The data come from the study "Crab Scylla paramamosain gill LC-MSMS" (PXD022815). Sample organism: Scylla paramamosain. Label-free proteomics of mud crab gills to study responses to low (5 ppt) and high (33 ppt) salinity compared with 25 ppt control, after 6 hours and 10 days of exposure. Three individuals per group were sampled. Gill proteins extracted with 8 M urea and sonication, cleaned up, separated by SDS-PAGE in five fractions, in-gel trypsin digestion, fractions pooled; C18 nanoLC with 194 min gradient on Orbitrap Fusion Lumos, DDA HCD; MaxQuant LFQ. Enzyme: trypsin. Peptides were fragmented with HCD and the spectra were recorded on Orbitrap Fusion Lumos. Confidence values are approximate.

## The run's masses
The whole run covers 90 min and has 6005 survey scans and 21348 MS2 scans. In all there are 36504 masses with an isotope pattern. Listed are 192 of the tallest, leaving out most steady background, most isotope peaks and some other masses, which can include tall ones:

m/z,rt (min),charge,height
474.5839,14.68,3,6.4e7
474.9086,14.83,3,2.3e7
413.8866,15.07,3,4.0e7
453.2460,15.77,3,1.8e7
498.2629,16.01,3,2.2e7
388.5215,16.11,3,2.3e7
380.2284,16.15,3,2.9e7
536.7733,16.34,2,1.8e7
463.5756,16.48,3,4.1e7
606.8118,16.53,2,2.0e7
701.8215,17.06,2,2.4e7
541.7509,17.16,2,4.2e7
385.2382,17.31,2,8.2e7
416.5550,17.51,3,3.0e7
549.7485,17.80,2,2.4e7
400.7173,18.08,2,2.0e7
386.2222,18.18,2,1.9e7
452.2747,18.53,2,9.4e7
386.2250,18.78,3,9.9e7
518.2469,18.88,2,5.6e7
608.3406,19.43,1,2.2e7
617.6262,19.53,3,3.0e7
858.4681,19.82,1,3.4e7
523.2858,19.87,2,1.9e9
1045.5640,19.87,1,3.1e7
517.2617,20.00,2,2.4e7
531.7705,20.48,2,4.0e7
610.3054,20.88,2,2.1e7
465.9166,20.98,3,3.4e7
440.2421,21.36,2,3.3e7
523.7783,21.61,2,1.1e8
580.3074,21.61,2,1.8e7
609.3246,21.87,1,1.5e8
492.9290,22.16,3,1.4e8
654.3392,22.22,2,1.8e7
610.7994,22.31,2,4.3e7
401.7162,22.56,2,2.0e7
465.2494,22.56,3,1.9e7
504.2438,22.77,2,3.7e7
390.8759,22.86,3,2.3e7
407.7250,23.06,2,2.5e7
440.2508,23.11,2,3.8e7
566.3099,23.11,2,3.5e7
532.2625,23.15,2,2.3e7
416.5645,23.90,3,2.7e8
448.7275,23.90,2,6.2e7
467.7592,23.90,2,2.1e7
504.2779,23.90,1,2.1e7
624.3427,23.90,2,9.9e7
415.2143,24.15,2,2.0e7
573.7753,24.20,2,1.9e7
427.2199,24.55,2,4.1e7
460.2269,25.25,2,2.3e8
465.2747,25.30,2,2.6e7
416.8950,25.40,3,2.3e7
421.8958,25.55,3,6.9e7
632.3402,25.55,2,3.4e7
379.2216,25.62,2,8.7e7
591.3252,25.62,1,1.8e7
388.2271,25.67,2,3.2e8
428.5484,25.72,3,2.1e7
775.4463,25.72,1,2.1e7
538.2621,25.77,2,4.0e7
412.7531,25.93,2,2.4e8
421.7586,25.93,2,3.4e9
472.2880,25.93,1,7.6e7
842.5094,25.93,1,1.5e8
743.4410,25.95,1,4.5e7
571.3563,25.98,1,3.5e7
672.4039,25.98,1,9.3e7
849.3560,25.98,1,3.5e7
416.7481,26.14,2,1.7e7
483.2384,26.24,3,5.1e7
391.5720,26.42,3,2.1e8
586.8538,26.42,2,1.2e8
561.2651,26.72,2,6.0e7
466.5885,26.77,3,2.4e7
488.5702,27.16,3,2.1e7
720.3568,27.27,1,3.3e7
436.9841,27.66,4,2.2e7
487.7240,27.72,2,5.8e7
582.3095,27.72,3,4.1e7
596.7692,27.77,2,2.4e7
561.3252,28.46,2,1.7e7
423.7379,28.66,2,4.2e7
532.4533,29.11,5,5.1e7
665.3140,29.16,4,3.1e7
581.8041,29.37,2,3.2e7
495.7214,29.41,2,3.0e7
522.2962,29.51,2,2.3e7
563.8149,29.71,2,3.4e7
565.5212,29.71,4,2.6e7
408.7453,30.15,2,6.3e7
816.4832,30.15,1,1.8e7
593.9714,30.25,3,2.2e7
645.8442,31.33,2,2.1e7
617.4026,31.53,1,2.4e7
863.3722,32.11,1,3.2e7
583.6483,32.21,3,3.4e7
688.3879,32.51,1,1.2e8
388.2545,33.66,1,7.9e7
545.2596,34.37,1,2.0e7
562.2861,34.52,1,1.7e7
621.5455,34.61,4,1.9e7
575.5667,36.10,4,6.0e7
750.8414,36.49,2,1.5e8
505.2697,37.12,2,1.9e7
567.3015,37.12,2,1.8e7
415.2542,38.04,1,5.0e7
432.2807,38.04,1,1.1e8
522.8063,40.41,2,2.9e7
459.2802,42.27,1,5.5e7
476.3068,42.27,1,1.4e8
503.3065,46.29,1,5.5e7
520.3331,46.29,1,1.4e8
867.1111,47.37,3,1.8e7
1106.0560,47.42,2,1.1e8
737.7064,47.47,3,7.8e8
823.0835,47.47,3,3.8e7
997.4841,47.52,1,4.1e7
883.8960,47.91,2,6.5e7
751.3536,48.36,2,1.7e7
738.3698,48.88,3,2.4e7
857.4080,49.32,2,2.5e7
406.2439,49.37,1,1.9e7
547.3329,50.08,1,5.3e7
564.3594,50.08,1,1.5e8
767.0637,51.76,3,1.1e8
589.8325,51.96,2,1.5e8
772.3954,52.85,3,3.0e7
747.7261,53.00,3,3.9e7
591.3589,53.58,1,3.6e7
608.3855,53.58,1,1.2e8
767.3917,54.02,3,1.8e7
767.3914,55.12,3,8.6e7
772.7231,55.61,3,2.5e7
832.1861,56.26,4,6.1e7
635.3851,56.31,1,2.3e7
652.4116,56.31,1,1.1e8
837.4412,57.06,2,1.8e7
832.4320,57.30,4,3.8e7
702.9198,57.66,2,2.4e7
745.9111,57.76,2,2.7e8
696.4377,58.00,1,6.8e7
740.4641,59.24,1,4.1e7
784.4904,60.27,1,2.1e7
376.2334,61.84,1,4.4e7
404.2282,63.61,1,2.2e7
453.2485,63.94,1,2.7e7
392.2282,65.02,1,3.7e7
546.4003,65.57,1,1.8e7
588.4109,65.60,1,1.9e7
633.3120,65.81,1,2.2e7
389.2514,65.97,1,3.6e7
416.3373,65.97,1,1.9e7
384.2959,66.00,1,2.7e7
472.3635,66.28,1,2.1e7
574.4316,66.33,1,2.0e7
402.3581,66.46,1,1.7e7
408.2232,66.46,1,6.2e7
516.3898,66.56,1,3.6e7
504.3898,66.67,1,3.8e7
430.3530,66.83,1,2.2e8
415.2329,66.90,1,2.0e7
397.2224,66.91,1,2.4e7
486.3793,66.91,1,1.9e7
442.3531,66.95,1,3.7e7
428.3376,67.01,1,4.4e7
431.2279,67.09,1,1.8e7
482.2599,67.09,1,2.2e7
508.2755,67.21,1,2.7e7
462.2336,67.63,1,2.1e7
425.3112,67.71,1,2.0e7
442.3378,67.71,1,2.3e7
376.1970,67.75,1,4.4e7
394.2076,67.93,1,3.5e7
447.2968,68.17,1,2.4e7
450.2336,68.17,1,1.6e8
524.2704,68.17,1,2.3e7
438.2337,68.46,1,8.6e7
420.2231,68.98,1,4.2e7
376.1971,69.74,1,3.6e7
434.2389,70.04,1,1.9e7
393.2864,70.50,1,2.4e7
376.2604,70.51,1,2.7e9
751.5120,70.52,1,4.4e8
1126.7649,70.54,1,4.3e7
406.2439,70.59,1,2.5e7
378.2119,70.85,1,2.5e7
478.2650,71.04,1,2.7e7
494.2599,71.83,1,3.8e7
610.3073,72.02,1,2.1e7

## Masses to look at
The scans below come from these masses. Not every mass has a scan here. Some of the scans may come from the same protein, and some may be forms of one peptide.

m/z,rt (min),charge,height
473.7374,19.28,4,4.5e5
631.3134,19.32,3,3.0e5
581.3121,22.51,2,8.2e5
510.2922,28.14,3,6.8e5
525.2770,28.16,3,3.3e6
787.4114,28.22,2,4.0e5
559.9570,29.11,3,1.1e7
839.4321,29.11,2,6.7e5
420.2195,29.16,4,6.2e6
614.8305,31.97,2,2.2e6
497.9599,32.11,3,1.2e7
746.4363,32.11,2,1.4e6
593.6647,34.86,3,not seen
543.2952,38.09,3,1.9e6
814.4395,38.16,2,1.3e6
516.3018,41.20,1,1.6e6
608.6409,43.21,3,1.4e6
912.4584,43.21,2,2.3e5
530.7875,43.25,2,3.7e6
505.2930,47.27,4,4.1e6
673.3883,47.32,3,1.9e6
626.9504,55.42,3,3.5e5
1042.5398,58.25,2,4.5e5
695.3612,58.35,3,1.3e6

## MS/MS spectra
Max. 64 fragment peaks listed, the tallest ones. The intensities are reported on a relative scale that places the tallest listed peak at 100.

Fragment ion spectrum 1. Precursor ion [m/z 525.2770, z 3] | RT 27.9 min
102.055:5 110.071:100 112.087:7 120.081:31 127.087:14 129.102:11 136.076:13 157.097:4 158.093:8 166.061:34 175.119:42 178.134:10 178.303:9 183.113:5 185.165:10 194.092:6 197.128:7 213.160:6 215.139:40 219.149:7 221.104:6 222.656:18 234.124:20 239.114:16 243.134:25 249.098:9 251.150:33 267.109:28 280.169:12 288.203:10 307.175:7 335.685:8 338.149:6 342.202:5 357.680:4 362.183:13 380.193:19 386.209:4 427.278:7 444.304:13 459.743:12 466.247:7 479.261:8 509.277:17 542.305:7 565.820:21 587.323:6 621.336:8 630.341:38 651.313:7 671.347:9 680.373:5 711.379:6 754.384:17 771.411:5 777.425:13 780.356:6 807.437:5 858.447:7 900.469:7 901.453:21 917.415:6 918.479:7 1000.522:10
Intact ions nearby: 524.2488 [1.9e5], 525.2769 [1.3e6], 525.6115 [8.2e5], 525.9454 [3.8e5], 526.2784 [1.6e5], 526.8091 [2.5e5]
Top candidate: IHEIVFM[Oxidation]EDRIR
Assignment confidence: near certain, 99%
Protein: a variant or close relative of Cryptocyanin (O3P69_003805, A0AAW0UDB6)
Marked peaks: 175.119 = y1 | 288.203 = y2 | 444.304 = y3 | 222.656 = y3 2+ | 280.169 = y4 2+ | 251.150 = b2 | 380.193 = b3 | 158.093 = y1-NH3 | 427.278 = y3-NH3 | 542.305 = y4-NH3 | 671.347 = y5-NH3 | 335.685 = y5-H2O 2+ | 771.411 = y6-CH4SO | 918.479 = y7-CH4SO | 362.183 = b3-H2O | 342.202 = internal EIV | 479.261 = internal HEIV | 102.055 = imm(E) | 110.071 = imm(H) | 112.087 = imm(R-NH3) | 120.081 = imm(F)

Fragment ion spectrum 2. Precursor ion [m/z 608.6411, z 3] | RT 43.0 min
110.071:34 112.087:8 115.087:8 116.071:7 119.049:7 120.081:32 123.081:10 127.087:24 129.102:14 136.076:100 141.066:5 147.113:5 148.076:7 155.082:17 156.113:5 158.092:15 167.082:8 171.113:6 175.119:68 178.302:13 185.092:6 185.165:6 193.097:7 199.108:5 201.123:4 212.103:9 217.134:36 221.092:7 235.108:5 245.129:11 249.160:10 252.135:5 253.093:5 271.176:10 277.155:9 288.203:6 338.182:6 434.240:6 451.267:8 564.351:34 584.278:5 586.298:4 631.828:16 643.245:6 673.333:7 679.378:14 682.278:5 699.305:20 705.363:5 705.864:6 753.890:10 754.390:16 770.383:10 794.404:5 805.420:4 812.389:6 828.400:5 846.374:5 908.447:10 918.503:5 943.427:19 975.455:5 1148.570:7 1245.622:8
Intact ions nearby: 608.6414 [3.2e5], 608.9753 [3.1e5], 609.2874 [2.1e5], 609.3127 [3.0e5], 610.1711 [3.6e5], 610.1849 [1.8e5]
Top candidate: YGPPFPTRNDDIYLR
Assignment confidence: near certain, 99%
Protein: a variant or close relative of Cryptocyanin (O3P69_003805, A0AAW0UDB6)
Marked peaks: 175.119 = y1 | 288.203 = y2 | 451.267 = y3 | 564.351 = y4 | 679.378 = y5 | 794.404 = y6 | 908.447 = y7 | 631.828 = y10 2+ | 705.363 = y11 2+ | 753.890 = y12 2+ | 221.092 = b2 | 158.092 = y1-NH3 | 271.176 = y2-NH3 | 434.240 = y3-NH3 | 1148.570 = y9-NH3 | 1245.622 = y10-NH3 | 193.097 = a2 | 127.087 = internal GP-CO | 155.082 = internal GP | 171.113 = internal PT-CO | 199.108 = internal PT | 217.134 = internal PF-CO | 245.129 = internal PF | 249.160 = internal IY-CO | 252.135 = internal GPP | 277.155 = internal IY | 584.278 = internal PTRND | 699.305 = internal PTRNDD | 112.087 = imm(R-NH3) | 120.081 = imm(F) | 136.076 = imm(Y) | 705.864 = y11 2+ M+1 | 754.390 = y12 2+ M+1

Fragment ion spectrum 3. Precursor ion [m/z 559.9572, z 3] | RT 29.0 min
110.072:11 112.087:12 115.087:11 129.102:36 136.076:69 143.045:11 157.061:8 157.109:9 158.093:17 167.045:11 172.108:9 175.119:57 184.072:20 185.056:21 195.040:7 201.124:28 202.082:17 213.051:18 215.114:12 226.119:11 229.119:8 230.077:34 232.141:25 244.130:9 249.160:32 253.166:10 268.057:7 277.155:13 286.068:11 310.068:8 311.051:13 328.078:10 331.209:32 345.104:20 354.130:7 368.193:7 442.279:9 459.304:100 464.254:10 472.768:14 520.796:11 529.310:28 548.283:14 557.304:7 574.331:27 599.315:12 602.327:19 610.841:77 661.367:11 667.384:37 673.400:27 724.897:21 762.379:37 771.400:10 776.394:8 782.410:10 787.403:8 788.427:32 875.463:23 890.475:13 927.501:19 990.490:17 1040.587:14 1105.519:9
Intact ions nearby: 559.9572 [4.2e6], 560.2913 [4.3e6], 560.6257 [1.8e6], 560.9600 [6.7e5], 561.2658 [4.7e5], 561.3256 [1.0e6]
Top candidate: NDDIYLRDVDKVGR
Assignment confidence: near certain, 99%
Protein: a variant or close relative of Cryptocyanin (O3P69_003805, A0AAW0UDB6)
Marked peaks: 175.119 = y1 | 232.141 = y2 | 331.209 = y3 | 459.304 = y4 | 574.331 = y5 | 673.400 = y6 | 788.427 = y7 | 472.768 = y8 2+ | 529.310 = y9 2+ | 610.841 = y10 2+ | 667.384 = y11 2+ | 724.897 = y12 2+ | 782.410 = y13 2+ | 230.077 = b2 | 345.104 = b3 | 157.109 = y1-H2O | 158.093 = y1-NH3 | 215.114 = y2-NH3 | 442.279 = y4-NH3 | 557.304 = y5-NH3 | 771.400 = y7-NH3 | 927.501 = y8-NH3 | 464.254 = y8-NH3 2+ | 1040.587 = y9-NH3 | 520.796 = y9-NH3 2+ | 602.327 = y10-NH3 2+ | 213.051 = b2-NH3 | 328.078 = b3-NH3 | 202.082 = a2 | 201.124 = internal DI-CO | 229.119 = internal DI | 244.130 = internal DK | 249.160 = internal IY-CO | 277.155 = internal IY | 548.283 = internal YLRD | 112.087 = imm(R-NH3) | 136.076 = imm(Y)

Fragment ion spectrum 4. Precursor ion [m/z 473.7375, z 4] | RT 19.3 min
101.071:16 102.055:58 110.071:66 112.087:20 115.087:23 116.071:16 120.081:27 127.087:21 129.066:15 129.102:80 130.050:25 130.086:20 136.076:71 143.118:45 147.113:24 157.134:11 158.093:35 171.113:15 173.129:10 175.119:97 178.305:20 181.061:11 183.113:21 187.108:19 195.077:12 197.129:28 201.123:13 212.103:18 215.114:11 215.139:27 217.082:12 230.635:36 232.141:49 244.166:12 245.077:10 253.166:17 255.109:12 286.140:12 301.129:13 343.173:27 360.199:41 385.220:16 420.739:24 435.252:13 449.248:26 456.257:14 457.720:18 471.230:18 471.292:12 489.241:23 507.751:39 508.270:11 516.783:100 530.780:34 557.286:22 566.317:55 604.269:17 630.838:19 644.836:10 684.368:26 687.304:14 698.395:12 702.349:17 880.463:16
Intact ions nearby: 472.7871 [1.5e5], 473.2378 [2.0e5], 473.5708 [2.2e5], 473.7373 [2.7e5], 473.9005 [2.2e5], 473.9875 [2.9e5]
Top candidate: IRDAIDRGYVEDEQGR
Assignment confidence: near certain, 99%
Protein: a variant or close relative of Cryptocyanin (O3P69_003805, A0AAW0UDB6)
Marked peaks: 175.119 = y1 | 232.141 = y2 | 360.199 = y3 | 489.241 = y4 | 604.269 = y5 | 385.220 = b3 | 456.257 = b4 | 684.368 = b6 | 420.739 = b7 2+ | 449.248 = b8 2+ | 530.780 = b9 2+ | 644.836 = b11 2+ | 702.349 = b12 2+ | 158.093 = y1-NH3 | 215.114 = y2-NH3 | 343.173 = y3-NH3 | 471.230 = y4-H2O | 253.166 = b2-NH3 | 127.087 = b2-NH3 2+ | 880.463 = b8-NH3 | 101.071 = imm(Q) | 102.055 = imm(E) | 112.087 = imm(R-NH3) | 136.076 = imm(Y)

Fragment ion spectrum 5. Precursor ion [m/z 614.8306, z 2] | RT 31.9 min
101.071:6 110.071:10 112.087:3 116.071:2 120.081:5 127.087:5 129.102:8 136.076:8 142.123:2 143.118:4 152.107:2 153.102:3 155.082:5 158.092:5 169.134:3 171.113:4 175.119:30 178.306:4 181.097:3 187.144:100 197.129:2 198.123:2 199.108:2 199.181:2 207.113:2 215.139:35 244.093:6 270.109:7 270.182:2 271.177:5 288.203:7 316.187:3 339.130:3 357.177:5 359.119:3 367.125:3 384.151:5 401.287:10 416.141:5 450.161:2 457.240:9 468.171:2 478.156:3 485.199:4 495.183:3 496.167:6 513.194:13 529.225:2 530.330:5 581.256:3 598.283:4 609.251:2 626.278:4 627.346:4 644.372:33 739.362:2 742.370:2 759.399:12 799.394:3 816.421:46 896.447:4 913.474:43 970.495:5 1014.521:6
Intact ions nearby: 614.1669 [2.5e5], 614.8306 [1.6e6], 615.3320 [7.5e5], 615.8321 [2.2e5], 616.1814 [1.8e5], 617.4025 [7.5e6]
Top candidate: TLTPGDNEIIR
Assignment confidence: near certain, 99%
Protein: a variant or close relative of Cryptocyanin (O3P69_003805, A0AAW0UDB6)
Marked peaks: 175.119 = y1 | 288.203 = y2 | 401.287 = y3 | 530.330 = y4 | 644.372 = y5 | 759.399 = y6 | 816.421 = y7 | 913.474 = y8 | 457.240 = y8 2+ | 1014.521 = y9 | 215.139 = b2 | 316.187 = b3 | 158.092 = y1-NH3 | 271.177 = y2-NH3 | 627.346 = y5-NH3 | 742.370 = y6-NH3 | 799.394 = y7-NH3 | 896.447 = y8-NH3 | 197.129 = b2-H2O | 187.144 = a2 | 127.087 = internal PG-CO | 155.082 = internal PG | 171.113 = internal TP-CO | 181.097 = internal TP-H2O | 199.108 = internal TP | 244.093 = internal NE | 270.109 = internal PGD | 357.177 = internal NEI | 359.119 = internal DNE | 384.151 = internal PGDN | 416.141 = internal GDNE | 513.194 = internal PGDNE | 626.278 = internal PGDNEI | 112.087 = imm(R-NH3)

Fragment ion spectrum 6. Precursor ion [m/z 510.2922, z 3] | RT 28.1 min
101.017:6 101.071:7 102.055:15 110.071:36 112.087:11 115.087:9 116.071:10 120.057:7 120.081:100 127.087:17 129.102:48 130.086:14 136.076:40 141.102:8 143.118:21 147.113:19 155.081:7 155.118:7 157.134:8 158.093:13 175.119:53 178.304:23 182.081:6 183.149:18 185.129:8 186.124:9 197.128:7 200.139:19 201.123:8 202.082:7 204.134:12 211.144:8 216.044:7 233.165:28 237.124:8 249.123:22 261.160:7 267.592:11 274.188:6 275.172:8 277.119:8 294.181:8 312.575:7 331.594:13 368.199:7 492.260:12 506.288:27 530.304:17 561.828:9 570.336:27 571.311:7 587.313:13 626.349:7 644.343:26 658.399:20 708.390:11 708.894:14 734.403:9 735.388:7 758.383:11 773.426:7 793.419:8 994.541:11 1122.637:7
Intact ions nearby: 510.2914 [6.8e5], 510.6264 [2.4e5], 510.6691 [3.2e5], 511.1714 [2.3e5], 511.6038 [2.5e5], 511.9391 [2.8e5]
Top candidate: IFEPLRDNRLAGK
Assignment confidence: near certain, 99%
Protein: a variant or close relative of Cryptocyanin (O3P69_003805, A0AAW0UDB6)
Marked peaks: 147.113 = y1 | 204.134 = y2 | 275.172 = y3 | 658.399 = y6 | 773.426 = y7 | 570.336 = y10 2+ | 708.390 = y12 2+ | 261.160 = b2 | 571.311 = b9 2+ | 129.102 = y1-H2O | 130.086 = y1-NH3 | 186.124 = y2-H2O | 1122.637 = y10-NH3 | 561.828 = y10-NH3 2+ | 626.349 = y11-NH3 2+ | 233.165 = a2 | 102.055 = imm(E) | 112.087 = imm(R-NH3) | 120.081 = imm(F) | 708.894 = y12 2+ M+1

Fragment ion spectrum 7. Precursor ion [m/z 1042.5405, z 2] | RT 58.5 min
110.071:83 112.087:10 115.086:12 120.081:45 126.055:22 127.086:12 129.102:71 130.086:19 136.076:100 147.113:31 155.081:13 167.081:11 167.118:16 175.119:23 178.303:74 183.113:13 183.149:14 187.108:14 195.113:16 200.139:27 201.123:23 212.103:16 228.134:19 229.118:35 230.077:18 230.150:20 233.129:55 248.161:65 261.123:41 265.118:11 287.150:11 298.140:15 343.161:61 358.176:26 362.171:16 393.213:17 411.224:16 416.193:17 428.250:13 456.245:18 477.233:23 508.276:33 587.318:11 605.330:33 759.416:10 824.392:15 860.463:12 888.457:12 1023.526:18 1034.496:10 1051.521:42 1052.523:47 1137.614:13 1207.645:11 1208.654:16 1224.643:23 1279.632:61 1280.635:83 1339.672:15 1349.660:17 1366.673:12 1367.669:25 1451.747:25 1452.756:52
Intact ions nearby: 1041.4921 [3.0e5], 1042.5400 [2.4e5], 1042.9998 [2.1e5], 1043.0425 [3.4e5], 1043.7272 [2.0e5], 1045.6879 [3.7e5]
Top candidate: IDNIFREYIDSLPPYTK
Assignment confidence: near certain, 99%
Protein: a variant or close relative of Cryptocyanin (O3P69_003805, A0AAW0UDB6)
Marked peaks: 147.113 = y1 | 248.161 = y2 | 411.224 = y3 | 508.276 = y4 | 605.330 = y5 | 229.118 = b2 | 343.161 = b3 | 456.245 = b4 | 759.416 = b6 | 888.457 = b7 | 1051.521 = b8 | 1279.632 = b10 | 1366.673 = b11 | 129.102 = y1-H2O | 130.086 = y1-NH3 | 230.150 = y2-H2O | 393.213 = y3-H2O | 587.318 = y5-H2O | 1034.496 = b8-NH3 | 201.123 = a2 | 428.250 = a4 | 860.463 = a7 | 1023.526 = a8 | 358.176 = internal PPY | 362.171 = internal PYT | 112.087 = imm(R-NH3) | 120.081 = imm(F) | 136.076 = imm(Y) | 1052.523 = b8 M+1 | 1280.635 = b10 M+1

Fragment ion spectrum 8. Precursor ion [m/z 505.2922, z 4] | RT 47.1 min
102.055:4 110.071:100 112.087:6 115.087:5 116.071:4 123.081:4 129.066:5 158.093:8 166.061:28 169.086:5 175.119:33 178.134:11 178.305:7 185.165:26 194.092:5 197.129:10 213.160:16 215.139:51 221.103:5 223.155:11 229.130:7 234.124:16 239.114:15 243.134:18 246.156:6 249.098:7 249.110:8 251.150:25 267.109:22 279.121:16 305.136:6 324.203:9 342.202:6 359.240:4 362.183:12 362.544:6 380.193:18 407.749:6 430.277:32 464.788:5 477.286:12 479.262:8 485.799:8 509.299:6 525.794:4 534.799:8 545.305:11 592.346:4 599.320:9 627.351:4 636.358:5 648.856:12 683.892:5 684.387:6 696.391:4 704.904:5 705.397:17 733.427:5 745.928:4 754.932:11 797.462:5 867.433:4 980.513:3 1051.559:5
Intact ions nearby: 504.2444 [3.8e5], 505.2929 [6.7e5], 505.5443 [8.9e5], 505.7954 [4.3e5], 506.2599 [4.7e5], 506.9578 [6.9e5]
Top candidate: IHEIVLVEDRIRDAIAR
Assignment confidence: near certain, 99%
Protein: a variant or close relative of Cryptocyanin (O3P69_003805, A0AAW0UDB6)
Marked peaks: 175.119 = y1 | 246.156 = y2 | 359.240 = y3 | 430.277 = y4 | 545.305 = y5 | 407.749 = y7 2+ | 485.799 = y8 2+ | 324.203 = y8 3+ | 362.544 = y9 3+ | 509.299 = y13 3+ | 251.150 = b2 | 380.193 = b3 | 592.346 = b5 | 158.093 = y1-NH3 | 229.130 = y2-NH3 | 342.202 = y6-H2O 2+ | 797.462 = y7-NH3 | 477.286 = y8-NH3 2+ | 534.799 = y9-NH3 2+ | 599.320 = y10-NH3 2+ | 648.856 = y11-NH3 2+ | 704.904 = y12-H2O 2+ | 705.397 = y12-NH3 2+ | 754.932 = y13-NH3 2+ | 362.183 = b3-H2O | 223.155 = a2 | 185.165 = internal IV-CO | 213.160 = internal IV | 215.139 = internal EI-CO | 239.114 = internal HE-CO | 243.134 = internal EI | 249.098 = internal HE-H2O | 267.109 = internal HE | 479.262 = internal HEIV | 102.055 = imm(E) | 110.071 = imm(H) | 112.087 = imm(R-NH3)

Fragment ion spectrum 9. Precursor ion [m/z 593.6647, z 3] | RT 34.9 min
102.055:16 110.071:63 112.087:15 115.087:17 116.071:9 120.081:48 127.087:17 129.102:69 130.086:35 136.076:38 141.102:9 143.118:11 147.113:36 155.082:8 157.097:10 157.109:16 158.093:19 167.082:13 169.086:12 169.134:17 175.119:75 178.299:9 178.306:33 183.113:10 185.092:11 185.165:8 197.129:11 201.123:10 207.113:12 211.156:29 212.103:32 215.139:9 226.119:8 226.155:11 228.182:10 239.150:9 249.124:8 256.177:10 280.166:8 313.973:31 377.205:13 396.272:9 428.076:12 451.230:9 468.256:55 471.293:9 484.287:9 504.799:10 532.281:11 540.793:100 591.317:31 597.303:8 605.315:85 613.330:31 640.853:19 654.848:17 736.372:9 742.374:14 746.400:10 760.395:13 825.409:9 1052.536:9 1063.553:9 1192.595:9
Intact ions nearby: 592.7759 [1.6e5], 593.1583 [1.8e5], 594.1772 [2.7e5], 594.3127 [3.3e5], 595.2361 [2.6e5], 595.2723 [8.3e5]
Top candidate: RVPDERIVDEVPNIK
Assignment confidence: near certain, 99%
Protein: a variant or close relative of Cryptocyanin (O3P69_003805, A0AAW0UDB6)
Marked peaks: 147.113 = y1 | 471.293 = y4 | 256.177 = b2 | 468.256 = b4 | 597.303 = b5 | 377.205 = b6 2+ | 540.793 = b9 2+ | 605.315 = b10 2+ | 654.848 = b11 2+ | 760.395 = b13 2+ | 129.102 = y1-H2O | 130.086 = y1-NH3 | 239.150 = b2-NH3 | 120.081 = b2-NH3 2+ | 451.230 = b4-NH3 | 226.119 = b4-NH3 2+ | 736.372 = b6-NH3 | 1063.553 = b9-NH3 | 532.281 = b9-NH3 2+ | 1192.595 = b10-NH3 | 228.182 = a2 | 484.287 = internal RIVD | 102.055 = imm(E) | 112.087 = imm(R-NH3)

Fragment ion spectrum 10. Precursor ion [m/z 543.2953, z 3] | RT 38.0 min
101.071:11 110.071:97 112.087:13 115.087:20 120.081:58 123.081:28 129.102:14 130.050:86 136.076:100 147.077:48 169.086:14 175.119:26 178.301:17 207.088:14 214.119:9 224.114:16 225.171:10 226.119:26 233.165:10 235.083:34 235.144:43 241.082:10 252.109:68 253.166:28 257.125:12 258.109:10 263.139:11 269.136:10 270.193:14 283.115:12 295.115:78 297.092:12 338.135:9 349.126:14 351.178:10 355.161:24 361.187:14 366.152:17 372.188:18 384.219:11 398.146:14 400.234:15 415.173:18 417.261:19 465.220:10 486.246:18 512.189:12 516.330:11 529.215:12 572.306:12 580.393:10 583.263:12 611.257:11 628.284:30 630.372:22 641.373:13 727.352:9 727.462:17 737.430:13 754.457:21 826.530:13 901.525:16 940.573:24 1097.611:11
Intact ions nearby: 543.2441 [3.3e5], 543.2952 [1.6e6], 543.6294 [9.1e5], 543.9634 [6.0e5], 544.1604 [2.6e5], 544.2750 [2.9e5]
Top candidate: VYNHNVFLRLPQQ
Assignment confidence: near certain, 99%
Protein: a variant or close relative of Cryptocyanin (O3P69_003805, A0AAW0UDB6)
Marked peaks: 147.077 = y1 | 372.188 = y3 | 641.373 = y5 | 754.457 = y6 | 901.525 = y7 | 263.139 = b2 | 628.284 = b5 | 727.352 = b6 | 572.306 = b9 2+ | 130.050 = y1-NH3 | 257.125 = y2-H2O | 258.109 = y2-NH3 | 355.161 = y3-NH3 | 737.430 = y6-NH3 | 1097.611 = y9-NH3 | 611.257 = b5-NH3 | 235.144 = a2 | 214.119 = internal NV | 224.114 = internal NH-CO | 226.119 = internal PQ | 252.109 = internal NH | 270.193 = internal LR | 351.178 = internal HNV | 361.187 = internal NVF | 366.152 = internal NHN | 415.173 = internal YNH | 417.261 = internal FLR | 465.220 = internal NHNV | 516.330 = internal VFLR | 529.215 = internal YNHN | 101.071 = imm(Q) | 110.071 = imm(H) | 112.087 = imm(R-NH3) | 120.081 = imm(F) | 136.076 = imm(Y)

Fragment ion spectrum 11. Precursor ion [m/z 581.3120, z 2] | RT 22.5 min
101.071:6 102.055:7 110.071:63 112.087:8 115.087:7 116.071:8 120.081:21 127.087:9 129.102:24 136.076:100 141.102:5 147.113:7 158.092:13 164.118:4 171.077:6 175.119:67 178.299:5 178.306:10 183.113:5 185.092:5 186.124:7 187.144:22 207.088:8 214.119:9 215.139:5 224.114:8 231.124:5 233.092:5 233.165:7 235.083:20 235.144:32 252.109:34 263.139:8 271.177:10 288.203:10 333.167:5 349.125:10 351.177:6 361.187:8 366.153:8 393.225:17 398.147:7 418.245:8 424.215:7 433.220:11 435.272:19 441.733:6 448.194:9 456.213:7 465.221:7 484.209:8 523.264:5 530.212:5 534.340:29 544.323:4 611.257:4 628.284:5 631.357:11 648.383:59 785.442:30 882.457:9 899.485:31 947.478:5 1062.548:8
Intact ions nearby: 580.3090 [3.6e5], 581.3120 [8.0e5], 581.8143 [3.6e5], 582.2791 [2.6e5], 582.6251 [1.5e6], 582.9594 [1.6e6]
Top candidate: VYNHNVFLR
Assignment confidence: toss-up, 50%
Other possibilities: VYNHNVFIR (toss-up, 50%)
These differ only by I and L, which have the same mass.
Protein: a variant or close relative of Cryptocyanin (O3P69_003805, A0AAW0UDB6)
Marked peaks for the first candidate: 175.119 = y1 | 288.203 = y2 | 435.272 = y3 | 534.340 = y4 | 648.383 = y5 | 785.442 = y6 | 393.225 = y6 2+ | 899.485 = y7 | 1062.548 = y8 | 263.139 = b2 | 628.284 = b5 | 158.092 = y1-NH3 | 271.177 = y2-NH3 | 418.245 = y3-NH3 | 631.357 = y5-NH3 | 882.457 = y7-NH3 | 441.733 = y7-NH3 2+ | 523.264 = y8-NH3 2+ | 611.257 = b5-NH3 | 235.144 = a2 | 186.124 = internal NV-CO | 214.119 = internal NV | 224.114 = internal NH-CO | 252.109 = internal NH | 351.177 = internal HNV | 361.187 = internal NVF | 366.153 = internal NHN | 465.221 = internal NHNV | 110.071 = imm(H) | 112.087 = imm(R-NH3) | 120.081 = imm(F) | 136.076 = imm(Y)

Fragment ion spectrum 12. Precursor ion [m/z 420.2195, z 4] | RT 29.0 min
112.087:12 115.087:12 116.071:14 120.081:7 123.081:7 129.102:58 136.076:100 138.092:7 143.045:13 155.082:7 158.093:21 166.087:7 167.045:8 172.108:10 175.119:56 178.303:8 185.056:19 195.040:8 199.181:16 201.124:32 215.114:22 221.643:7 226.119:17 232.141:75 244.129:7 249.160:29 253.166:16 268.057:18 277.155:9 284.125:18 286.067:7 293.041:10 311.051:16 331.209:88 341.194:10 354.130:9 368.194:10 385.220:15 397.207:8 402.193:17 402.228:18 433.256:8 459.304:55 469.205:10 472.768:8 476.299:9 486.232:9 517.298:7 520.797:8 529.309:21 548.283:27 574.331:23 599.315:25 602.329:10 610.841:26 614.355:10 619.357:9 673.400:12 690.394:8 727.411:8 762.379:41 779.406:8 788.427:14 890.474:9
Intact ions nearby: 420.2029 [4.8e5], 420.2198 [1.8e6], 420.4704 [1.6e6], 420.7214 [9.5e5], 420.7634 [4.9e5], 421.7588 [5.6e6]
The same neutral mass as scan 3, at another charge and at about the same time. Recurring here: scan 3's y3, y4, y5, y6, y7, y8 2+, y9 2+ and y10 2+.
Top candidate: NDDIYLRDVDKVGR
Assignment confidence: near certain, 99%
Protein: a variant or close relative of Cryptocyanin (O3P69_003805, A0AAW0UDB6)
Marked peaks: 175.119 = y1 | 232.141 = y2 | 331.209 = y3 | 459.304 = y4 | 574.331 = y5 | 673.400 = y6 | 788.427 = y7 | 472.768 = y8 2+ | 529.309 = y9 2+ | 610.841 = y10 2+ | 158.093 = y1-NH3 | 215.114 = y2-NH3 | 221.643 = y4-NH3 2+ | 520.797 = y9-NH3 2+ | 602.329 = y10-NH3 2+ | 244.129 = internal DK | 249.160 = internal IY-CO | 277.155 = internal IY | 385.220 = internal LRD | 433.256 = internal YLR | 486.232 = internal RDVD | 548.283 = internal YLRD | 112.087 = imm(R-NH3) | 136.076 = imm(Y)

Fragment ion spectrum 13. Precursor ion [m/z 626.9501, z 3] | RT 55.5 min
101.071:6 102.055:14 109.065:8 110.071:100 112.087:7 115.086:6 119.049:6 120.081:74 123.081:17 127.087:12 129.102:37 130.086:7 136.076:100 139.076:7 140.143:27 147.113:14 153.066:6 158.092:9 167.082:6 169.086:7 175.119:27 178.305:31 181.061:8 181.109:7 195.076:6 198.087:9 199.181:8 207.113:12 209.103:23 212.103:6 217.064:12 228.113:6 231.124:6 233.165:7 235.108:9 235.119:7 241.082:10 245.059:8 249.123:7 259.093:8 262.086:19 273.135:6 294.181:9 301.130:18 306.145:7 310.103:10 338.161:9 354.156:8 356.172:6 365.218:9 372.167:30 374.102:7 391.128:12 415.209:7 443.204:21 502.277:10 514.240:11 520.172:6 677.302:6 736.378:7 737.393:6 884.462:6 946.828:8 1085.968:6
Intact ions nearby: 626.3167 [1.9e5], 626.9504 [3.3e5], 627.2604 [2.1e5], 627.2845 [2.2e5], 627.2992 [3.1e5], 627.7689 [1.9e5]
Top candidate: M[Oxidation]NEEEFIYAAYHAFK
Assignment confidence: near certain, 99%
Protein: a variant or close relative of Cryptocyanin (O3P69_003805, A0AAW0UDB6)
Marked peaks: 147.113 = y1 | 294.181 = y2 | 365.218 = y3 | 502.277 = y4 | 736.378 = y6 | 262.086 = b2 | 391.128 = b3 | 520.172 = b4 | 129.102 = y1-H2O | 130.086 = y1-NH3 | 198.087 = b2-CH4SO | 245.059 = b2-NH3 | 374.102 = b3-NH3 | 181.109 = internal HA-CO | 207.113 = internal YA-CO | 209.103 = internal HA | 235.108 = internal YA | 241.082 = internal EE-H2O | 259.093 = internal EE | 273.135 = internal YH-CO | 301.130 = internal YH | 306.145 = internal YAA | 356.172 = internal HAF | 372.167 = internal AYH | 443.204 = internal AAYH | 102.055 = imm(E) | 110.071 = imm(H) | 120.081 = imm(F) | 136.076 = imm(Y)

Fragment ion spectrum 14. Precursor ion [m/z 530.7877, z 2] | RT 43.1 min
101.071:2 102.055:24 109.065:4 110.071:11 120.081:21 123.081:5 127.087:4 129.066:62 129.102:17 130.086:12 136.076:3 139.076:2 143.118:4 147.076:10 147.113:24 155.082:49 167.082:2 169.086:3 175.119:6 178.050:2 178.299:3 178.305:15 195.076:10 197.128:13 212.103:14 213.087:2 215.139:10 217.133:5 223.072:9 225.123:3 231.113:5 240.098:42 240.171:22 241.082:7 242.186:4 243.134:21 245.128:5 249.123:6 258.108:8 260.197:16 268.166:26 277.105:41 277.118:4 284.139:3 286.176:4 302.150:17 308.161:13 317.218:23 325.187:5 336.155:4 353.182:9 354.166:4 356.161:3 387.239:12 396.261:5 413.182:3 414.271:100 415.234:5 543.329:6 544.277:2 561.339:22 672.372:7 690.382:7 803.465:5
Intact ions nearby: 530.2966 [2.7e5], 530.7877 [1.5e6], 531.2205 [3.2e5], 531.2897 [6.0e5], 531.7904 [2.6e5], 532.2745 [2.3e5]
Top candidate: EQLEFPGIK
Assignment confidence: near certain, 99%
Protein: a variant or close relative of Cryptocyanin (O3P69_003805, A0AAW0UDB6)
Marked peaks: 147.113 = y1 | 260.197 = y2 | 317.218 = y3 | 414.271 = y4 | 561.339 = y5 | 690.382 = y6 | 803.465 = y7 | 258.108 = b2 | 129.102 = y1-H2O | 130.086 = y1-NH3 | 242.186 = y2-H2O | 396.261 = y4-H2O | 672.372 = y6-H2O | 240.098 = b2-H2O | 241.082 = b2-NH3 | 353.182 = b3-H2O | 354.166 = b3-NH3 | 102.055 = a1 | 127.087 = internal PG-CO | 155.082 = internal PG | 215.139 = internal LE-CO | 217.133 = internal FP-CO | 225.123 = internal LE-H2O | 243.134 = internal LE | 245.128 = internal FP | 249.123 = internal EF-CO | 268.166 = internal PGI | 277.118 = internal EF | 302.150 = internal FPG | 415.234 = internal FPGI | 101.071 = imm(Q) | 120.081 = imm(F)

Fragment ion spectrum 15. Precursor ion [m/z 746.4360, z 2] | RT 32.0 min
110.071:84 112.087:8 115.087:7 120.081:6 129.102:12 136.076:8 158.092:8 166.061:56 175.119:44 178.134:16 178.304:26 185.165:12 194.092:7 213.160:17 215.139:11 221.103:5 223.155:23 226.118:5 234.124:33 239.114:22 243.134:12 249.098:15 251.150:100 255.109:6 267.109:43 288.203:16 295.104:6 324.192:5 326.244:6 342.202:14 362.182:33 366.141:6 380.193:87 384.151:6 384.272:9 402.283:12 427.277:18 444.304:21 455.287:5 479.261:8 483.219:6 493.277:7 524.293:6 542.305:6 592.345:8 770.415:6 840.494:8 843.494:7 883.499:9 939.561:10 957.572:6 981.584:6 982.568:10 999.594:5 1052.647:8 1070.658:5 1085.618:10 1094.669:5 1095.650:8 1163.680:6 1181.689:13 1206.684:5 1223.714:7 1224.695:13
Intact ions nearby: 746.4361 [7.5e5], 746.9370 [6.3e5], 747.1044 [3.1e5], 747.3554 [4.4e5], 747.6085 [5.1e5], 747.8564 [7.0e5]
Against scan 8, the neutral mass is about 526.28 Da lighter. Shared peaks include that scan's b2, b3, b5 and y1.
Top candidate: IHEIVLVEDRIR
Assignment confidence: near certain, 99%
Protein: a variant or close relative of Cryptocyanin (O3P69_003805, A0AAW0UDB6)
Marked peaks: 175.119 = y1 | 288.203 = y2 | 444.304 = y3 | 999.594 = y8 | 251.150 = b2 | 380.193 = b3 | 493.277 = b4 | 592.345 = b5 | 158.092 = y1-NH3 | 427.277 = y3-NH3 | 542.305 = y4-NH3 | 770.415 = y6-NH3 | 883.499 = y7-NH3 | 981.584 = y8-H2O | 982.568 = y8-NH3 | 1094.669 = y9-H2O | 1095.650 = y9-NH3 | 1223.714 = y10-H2O | 1224.695 = y10-NH3 | 362.182 = b3-H2O | 223.155 = a2 | 185.165 = internal IV-CO | 213.160 = internal IV | 215.139 = internal EI-CO | 239.114 = internal HE-CO | 243.134 = internal EI | 249.098 = internal HE-H2O | 267.109 = internal HE | 324.192 = internal EIV-H2O | 326.244 = internal IVL | 342.202 = internal EIV | 455.287 = internal EIVL | 479.261 = internal HEIV | 110.071 = imm(H) | 112.087 = imm(R-NH3)

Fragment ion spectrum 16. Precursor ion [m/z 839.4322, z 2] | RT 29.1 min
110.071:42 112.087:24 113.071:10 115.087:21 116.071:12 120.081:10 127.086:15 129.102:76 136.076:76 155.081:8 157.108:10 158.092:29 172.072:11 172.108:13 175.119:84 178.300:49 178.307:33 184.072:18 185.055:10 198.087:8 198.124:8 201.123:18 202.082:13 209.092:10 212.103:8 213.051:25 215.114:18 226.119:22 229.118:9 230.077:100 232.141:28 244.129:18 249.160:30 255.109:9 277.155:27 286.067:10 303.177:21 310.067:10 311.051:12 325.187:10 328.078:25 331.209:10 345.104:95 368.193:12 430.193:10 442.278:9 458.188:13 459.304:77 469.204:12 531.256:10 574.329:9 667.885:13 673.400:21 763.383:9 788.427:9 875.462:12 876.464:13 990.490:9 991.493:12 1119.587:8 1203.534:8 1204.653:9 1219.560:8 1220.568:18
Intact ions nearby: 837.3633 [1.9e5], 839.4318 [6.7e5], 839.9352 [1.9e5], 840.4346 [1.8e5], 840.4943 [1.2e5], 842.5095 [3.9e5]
The same neutral mass as scan 3, at another charge and at about the same time. Shared peaks include scan 3's b3, y1, y2, y3, y4, y5, y6 and y7.
Top candidate: NDDIYLRDVDKVGR
Assignment confidence: near certain, 99%
Protein: a variant or close relative of Cryptocyanin (O3P69_003805, A0AAW0UDB6)
Marked peaks: 175.119 = y1 | 232.141 = y2 | 331.209 = y3 | 459.304 = y4 | 574.329 = y5 | 673.400 = y6 | 788.427 = y7 | 230.077 = b2 | 345.104 = b3 | 458.188 = b4 | 1219.560 = b10 | 157.108 = y1-H2O | 158.092 = y1-NH3 | 215.114 = y2-NH3 | 442.278 = y4-NH3 | 213.051 = b2-NH3 | 328.078 = b3-NH3 | 202.082 = a2 | 430.193 = a4 | 201.123 = internal DI-CO | 229.118 = internal DI | 244.129 = internal DK | 249.160 = internal IY-CO | 277.155 = internal IY | 112.087 = imm(R-NH3) | 136.076 = imm(Y)

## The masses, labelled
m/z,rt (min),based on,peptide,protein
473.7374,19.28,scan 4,IRDAIDRGYVEDEQGR,a variant or close relative of Cryptocyanin (A0AAW0UDB6)
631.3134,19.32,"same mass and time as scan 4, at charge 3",IRDAIDRGYVEDEQGR,a variant or close relative of Cryptocyanin (A0AAW0UDB6)
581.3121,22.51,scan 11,VYNHNVFLR (I or L uncertain),a variant or close relative of Cryptocyanin (A0AAW0UDB6)
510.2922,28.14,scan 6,IFEPLRDNRLAGK,a variant or close relative of Cryptocyanin (A0AAW0UDB6)
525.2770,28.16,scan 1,IHEIVFM[Oxidation]EDRIR,a variant or close relative of Cryptocyanin (A0AAW0UDB6)
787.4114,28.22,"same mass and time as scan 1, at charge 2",IHEIVFM[Oxidation]EDRIR,a variant or close relative of Cryptocyanin (A0AAW0UDB6)
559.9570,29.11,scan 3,NDDIYLRDVDKVGR,a variant or close relative of Cryptocyanin (A0AAW0UDB6)
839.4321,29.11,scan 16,NDDIYLRDVDKVGR,a variant or close relative of Cryptocyanin (A0AAW0UDB6)
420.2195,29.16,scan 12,NDDIYLRDVDKVGR,a variant or close relative of Cryptocyanin (A0AAW0UDB6)
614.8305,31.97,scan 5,TLTPGDNEIIR,a variant or close relative of Cryptocyanin (A0AAW0UDB6)
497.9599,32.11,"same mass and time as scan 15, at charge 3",IHEIVLVEDRIR,a variant or close relative of Cryptocyanin (A0AAW0UDB6)
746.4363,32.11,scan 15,IHEIVLVEDRIR,a variant or close relative of Cryptocyanin (A0AAW0UDB6)
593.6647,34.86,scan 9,RVPDERIVDEVPNIK,a variant or close relative of Cryptocyanin (A0AAW0UDB6)
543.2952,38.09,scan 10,VYNHNVFLRLPQQ,a variant or close relative of Cryptocyanin (A0AAW0UDB6)
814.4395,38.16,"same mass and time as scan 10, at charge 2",VYNHNVFLRLPQQ,a variant or close relative of Cryptocyanin (A0AAW0UDB6)
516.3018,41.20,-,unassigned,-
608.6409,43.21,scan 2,YGPPFPTRNDDIYLR,a variant or close relative of Cryptocyanin (A0AAW0UDB6)
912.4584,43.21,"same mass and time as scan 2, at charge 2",YGPPFPTRNDDIYLR,a variant or close relative of Cryptocyanin (A0AAW0UDB6)
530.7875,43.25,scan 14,EQLEFPGIK,a variant or close relative of Cryptocyanin (A0AAW0UDB6)
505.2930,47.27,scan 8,IHEIVLVEDRIRDAIAR,a variant or close relative of Cryptocyanin (A0AAW0UDB6)
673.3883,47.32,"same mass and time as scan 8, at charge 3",IHEIVLVEDRIRDAIAR,a variant or close relative of Cryptocyanin (A0AAW0UDB6)
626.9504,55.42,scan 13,M[Oxidation]NEEEFIYAAYHAFK,a variant or close relative of Cryptocyanin (A0AAW0UDB6)
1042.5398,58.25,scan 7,IDNIFREYIDSLPPYTK,a variant or close relative of Cryptocyanin (A0AAW0UDB6)
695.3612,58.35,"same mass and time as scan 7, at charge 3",IDNIFREYIDSLPPYTK,a variant or close relative of Cryptocyanin (A0AAW0UDB6)

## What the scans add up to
- Scans 1, 2, 3, 4, 5, 6, 7, 8, 9, 10, 11, 12, 13, 14, 15 and 16: 14 peptides of Cryptocyanin (O3P69_003805, A0AAW0UDB6) or of its close relatives.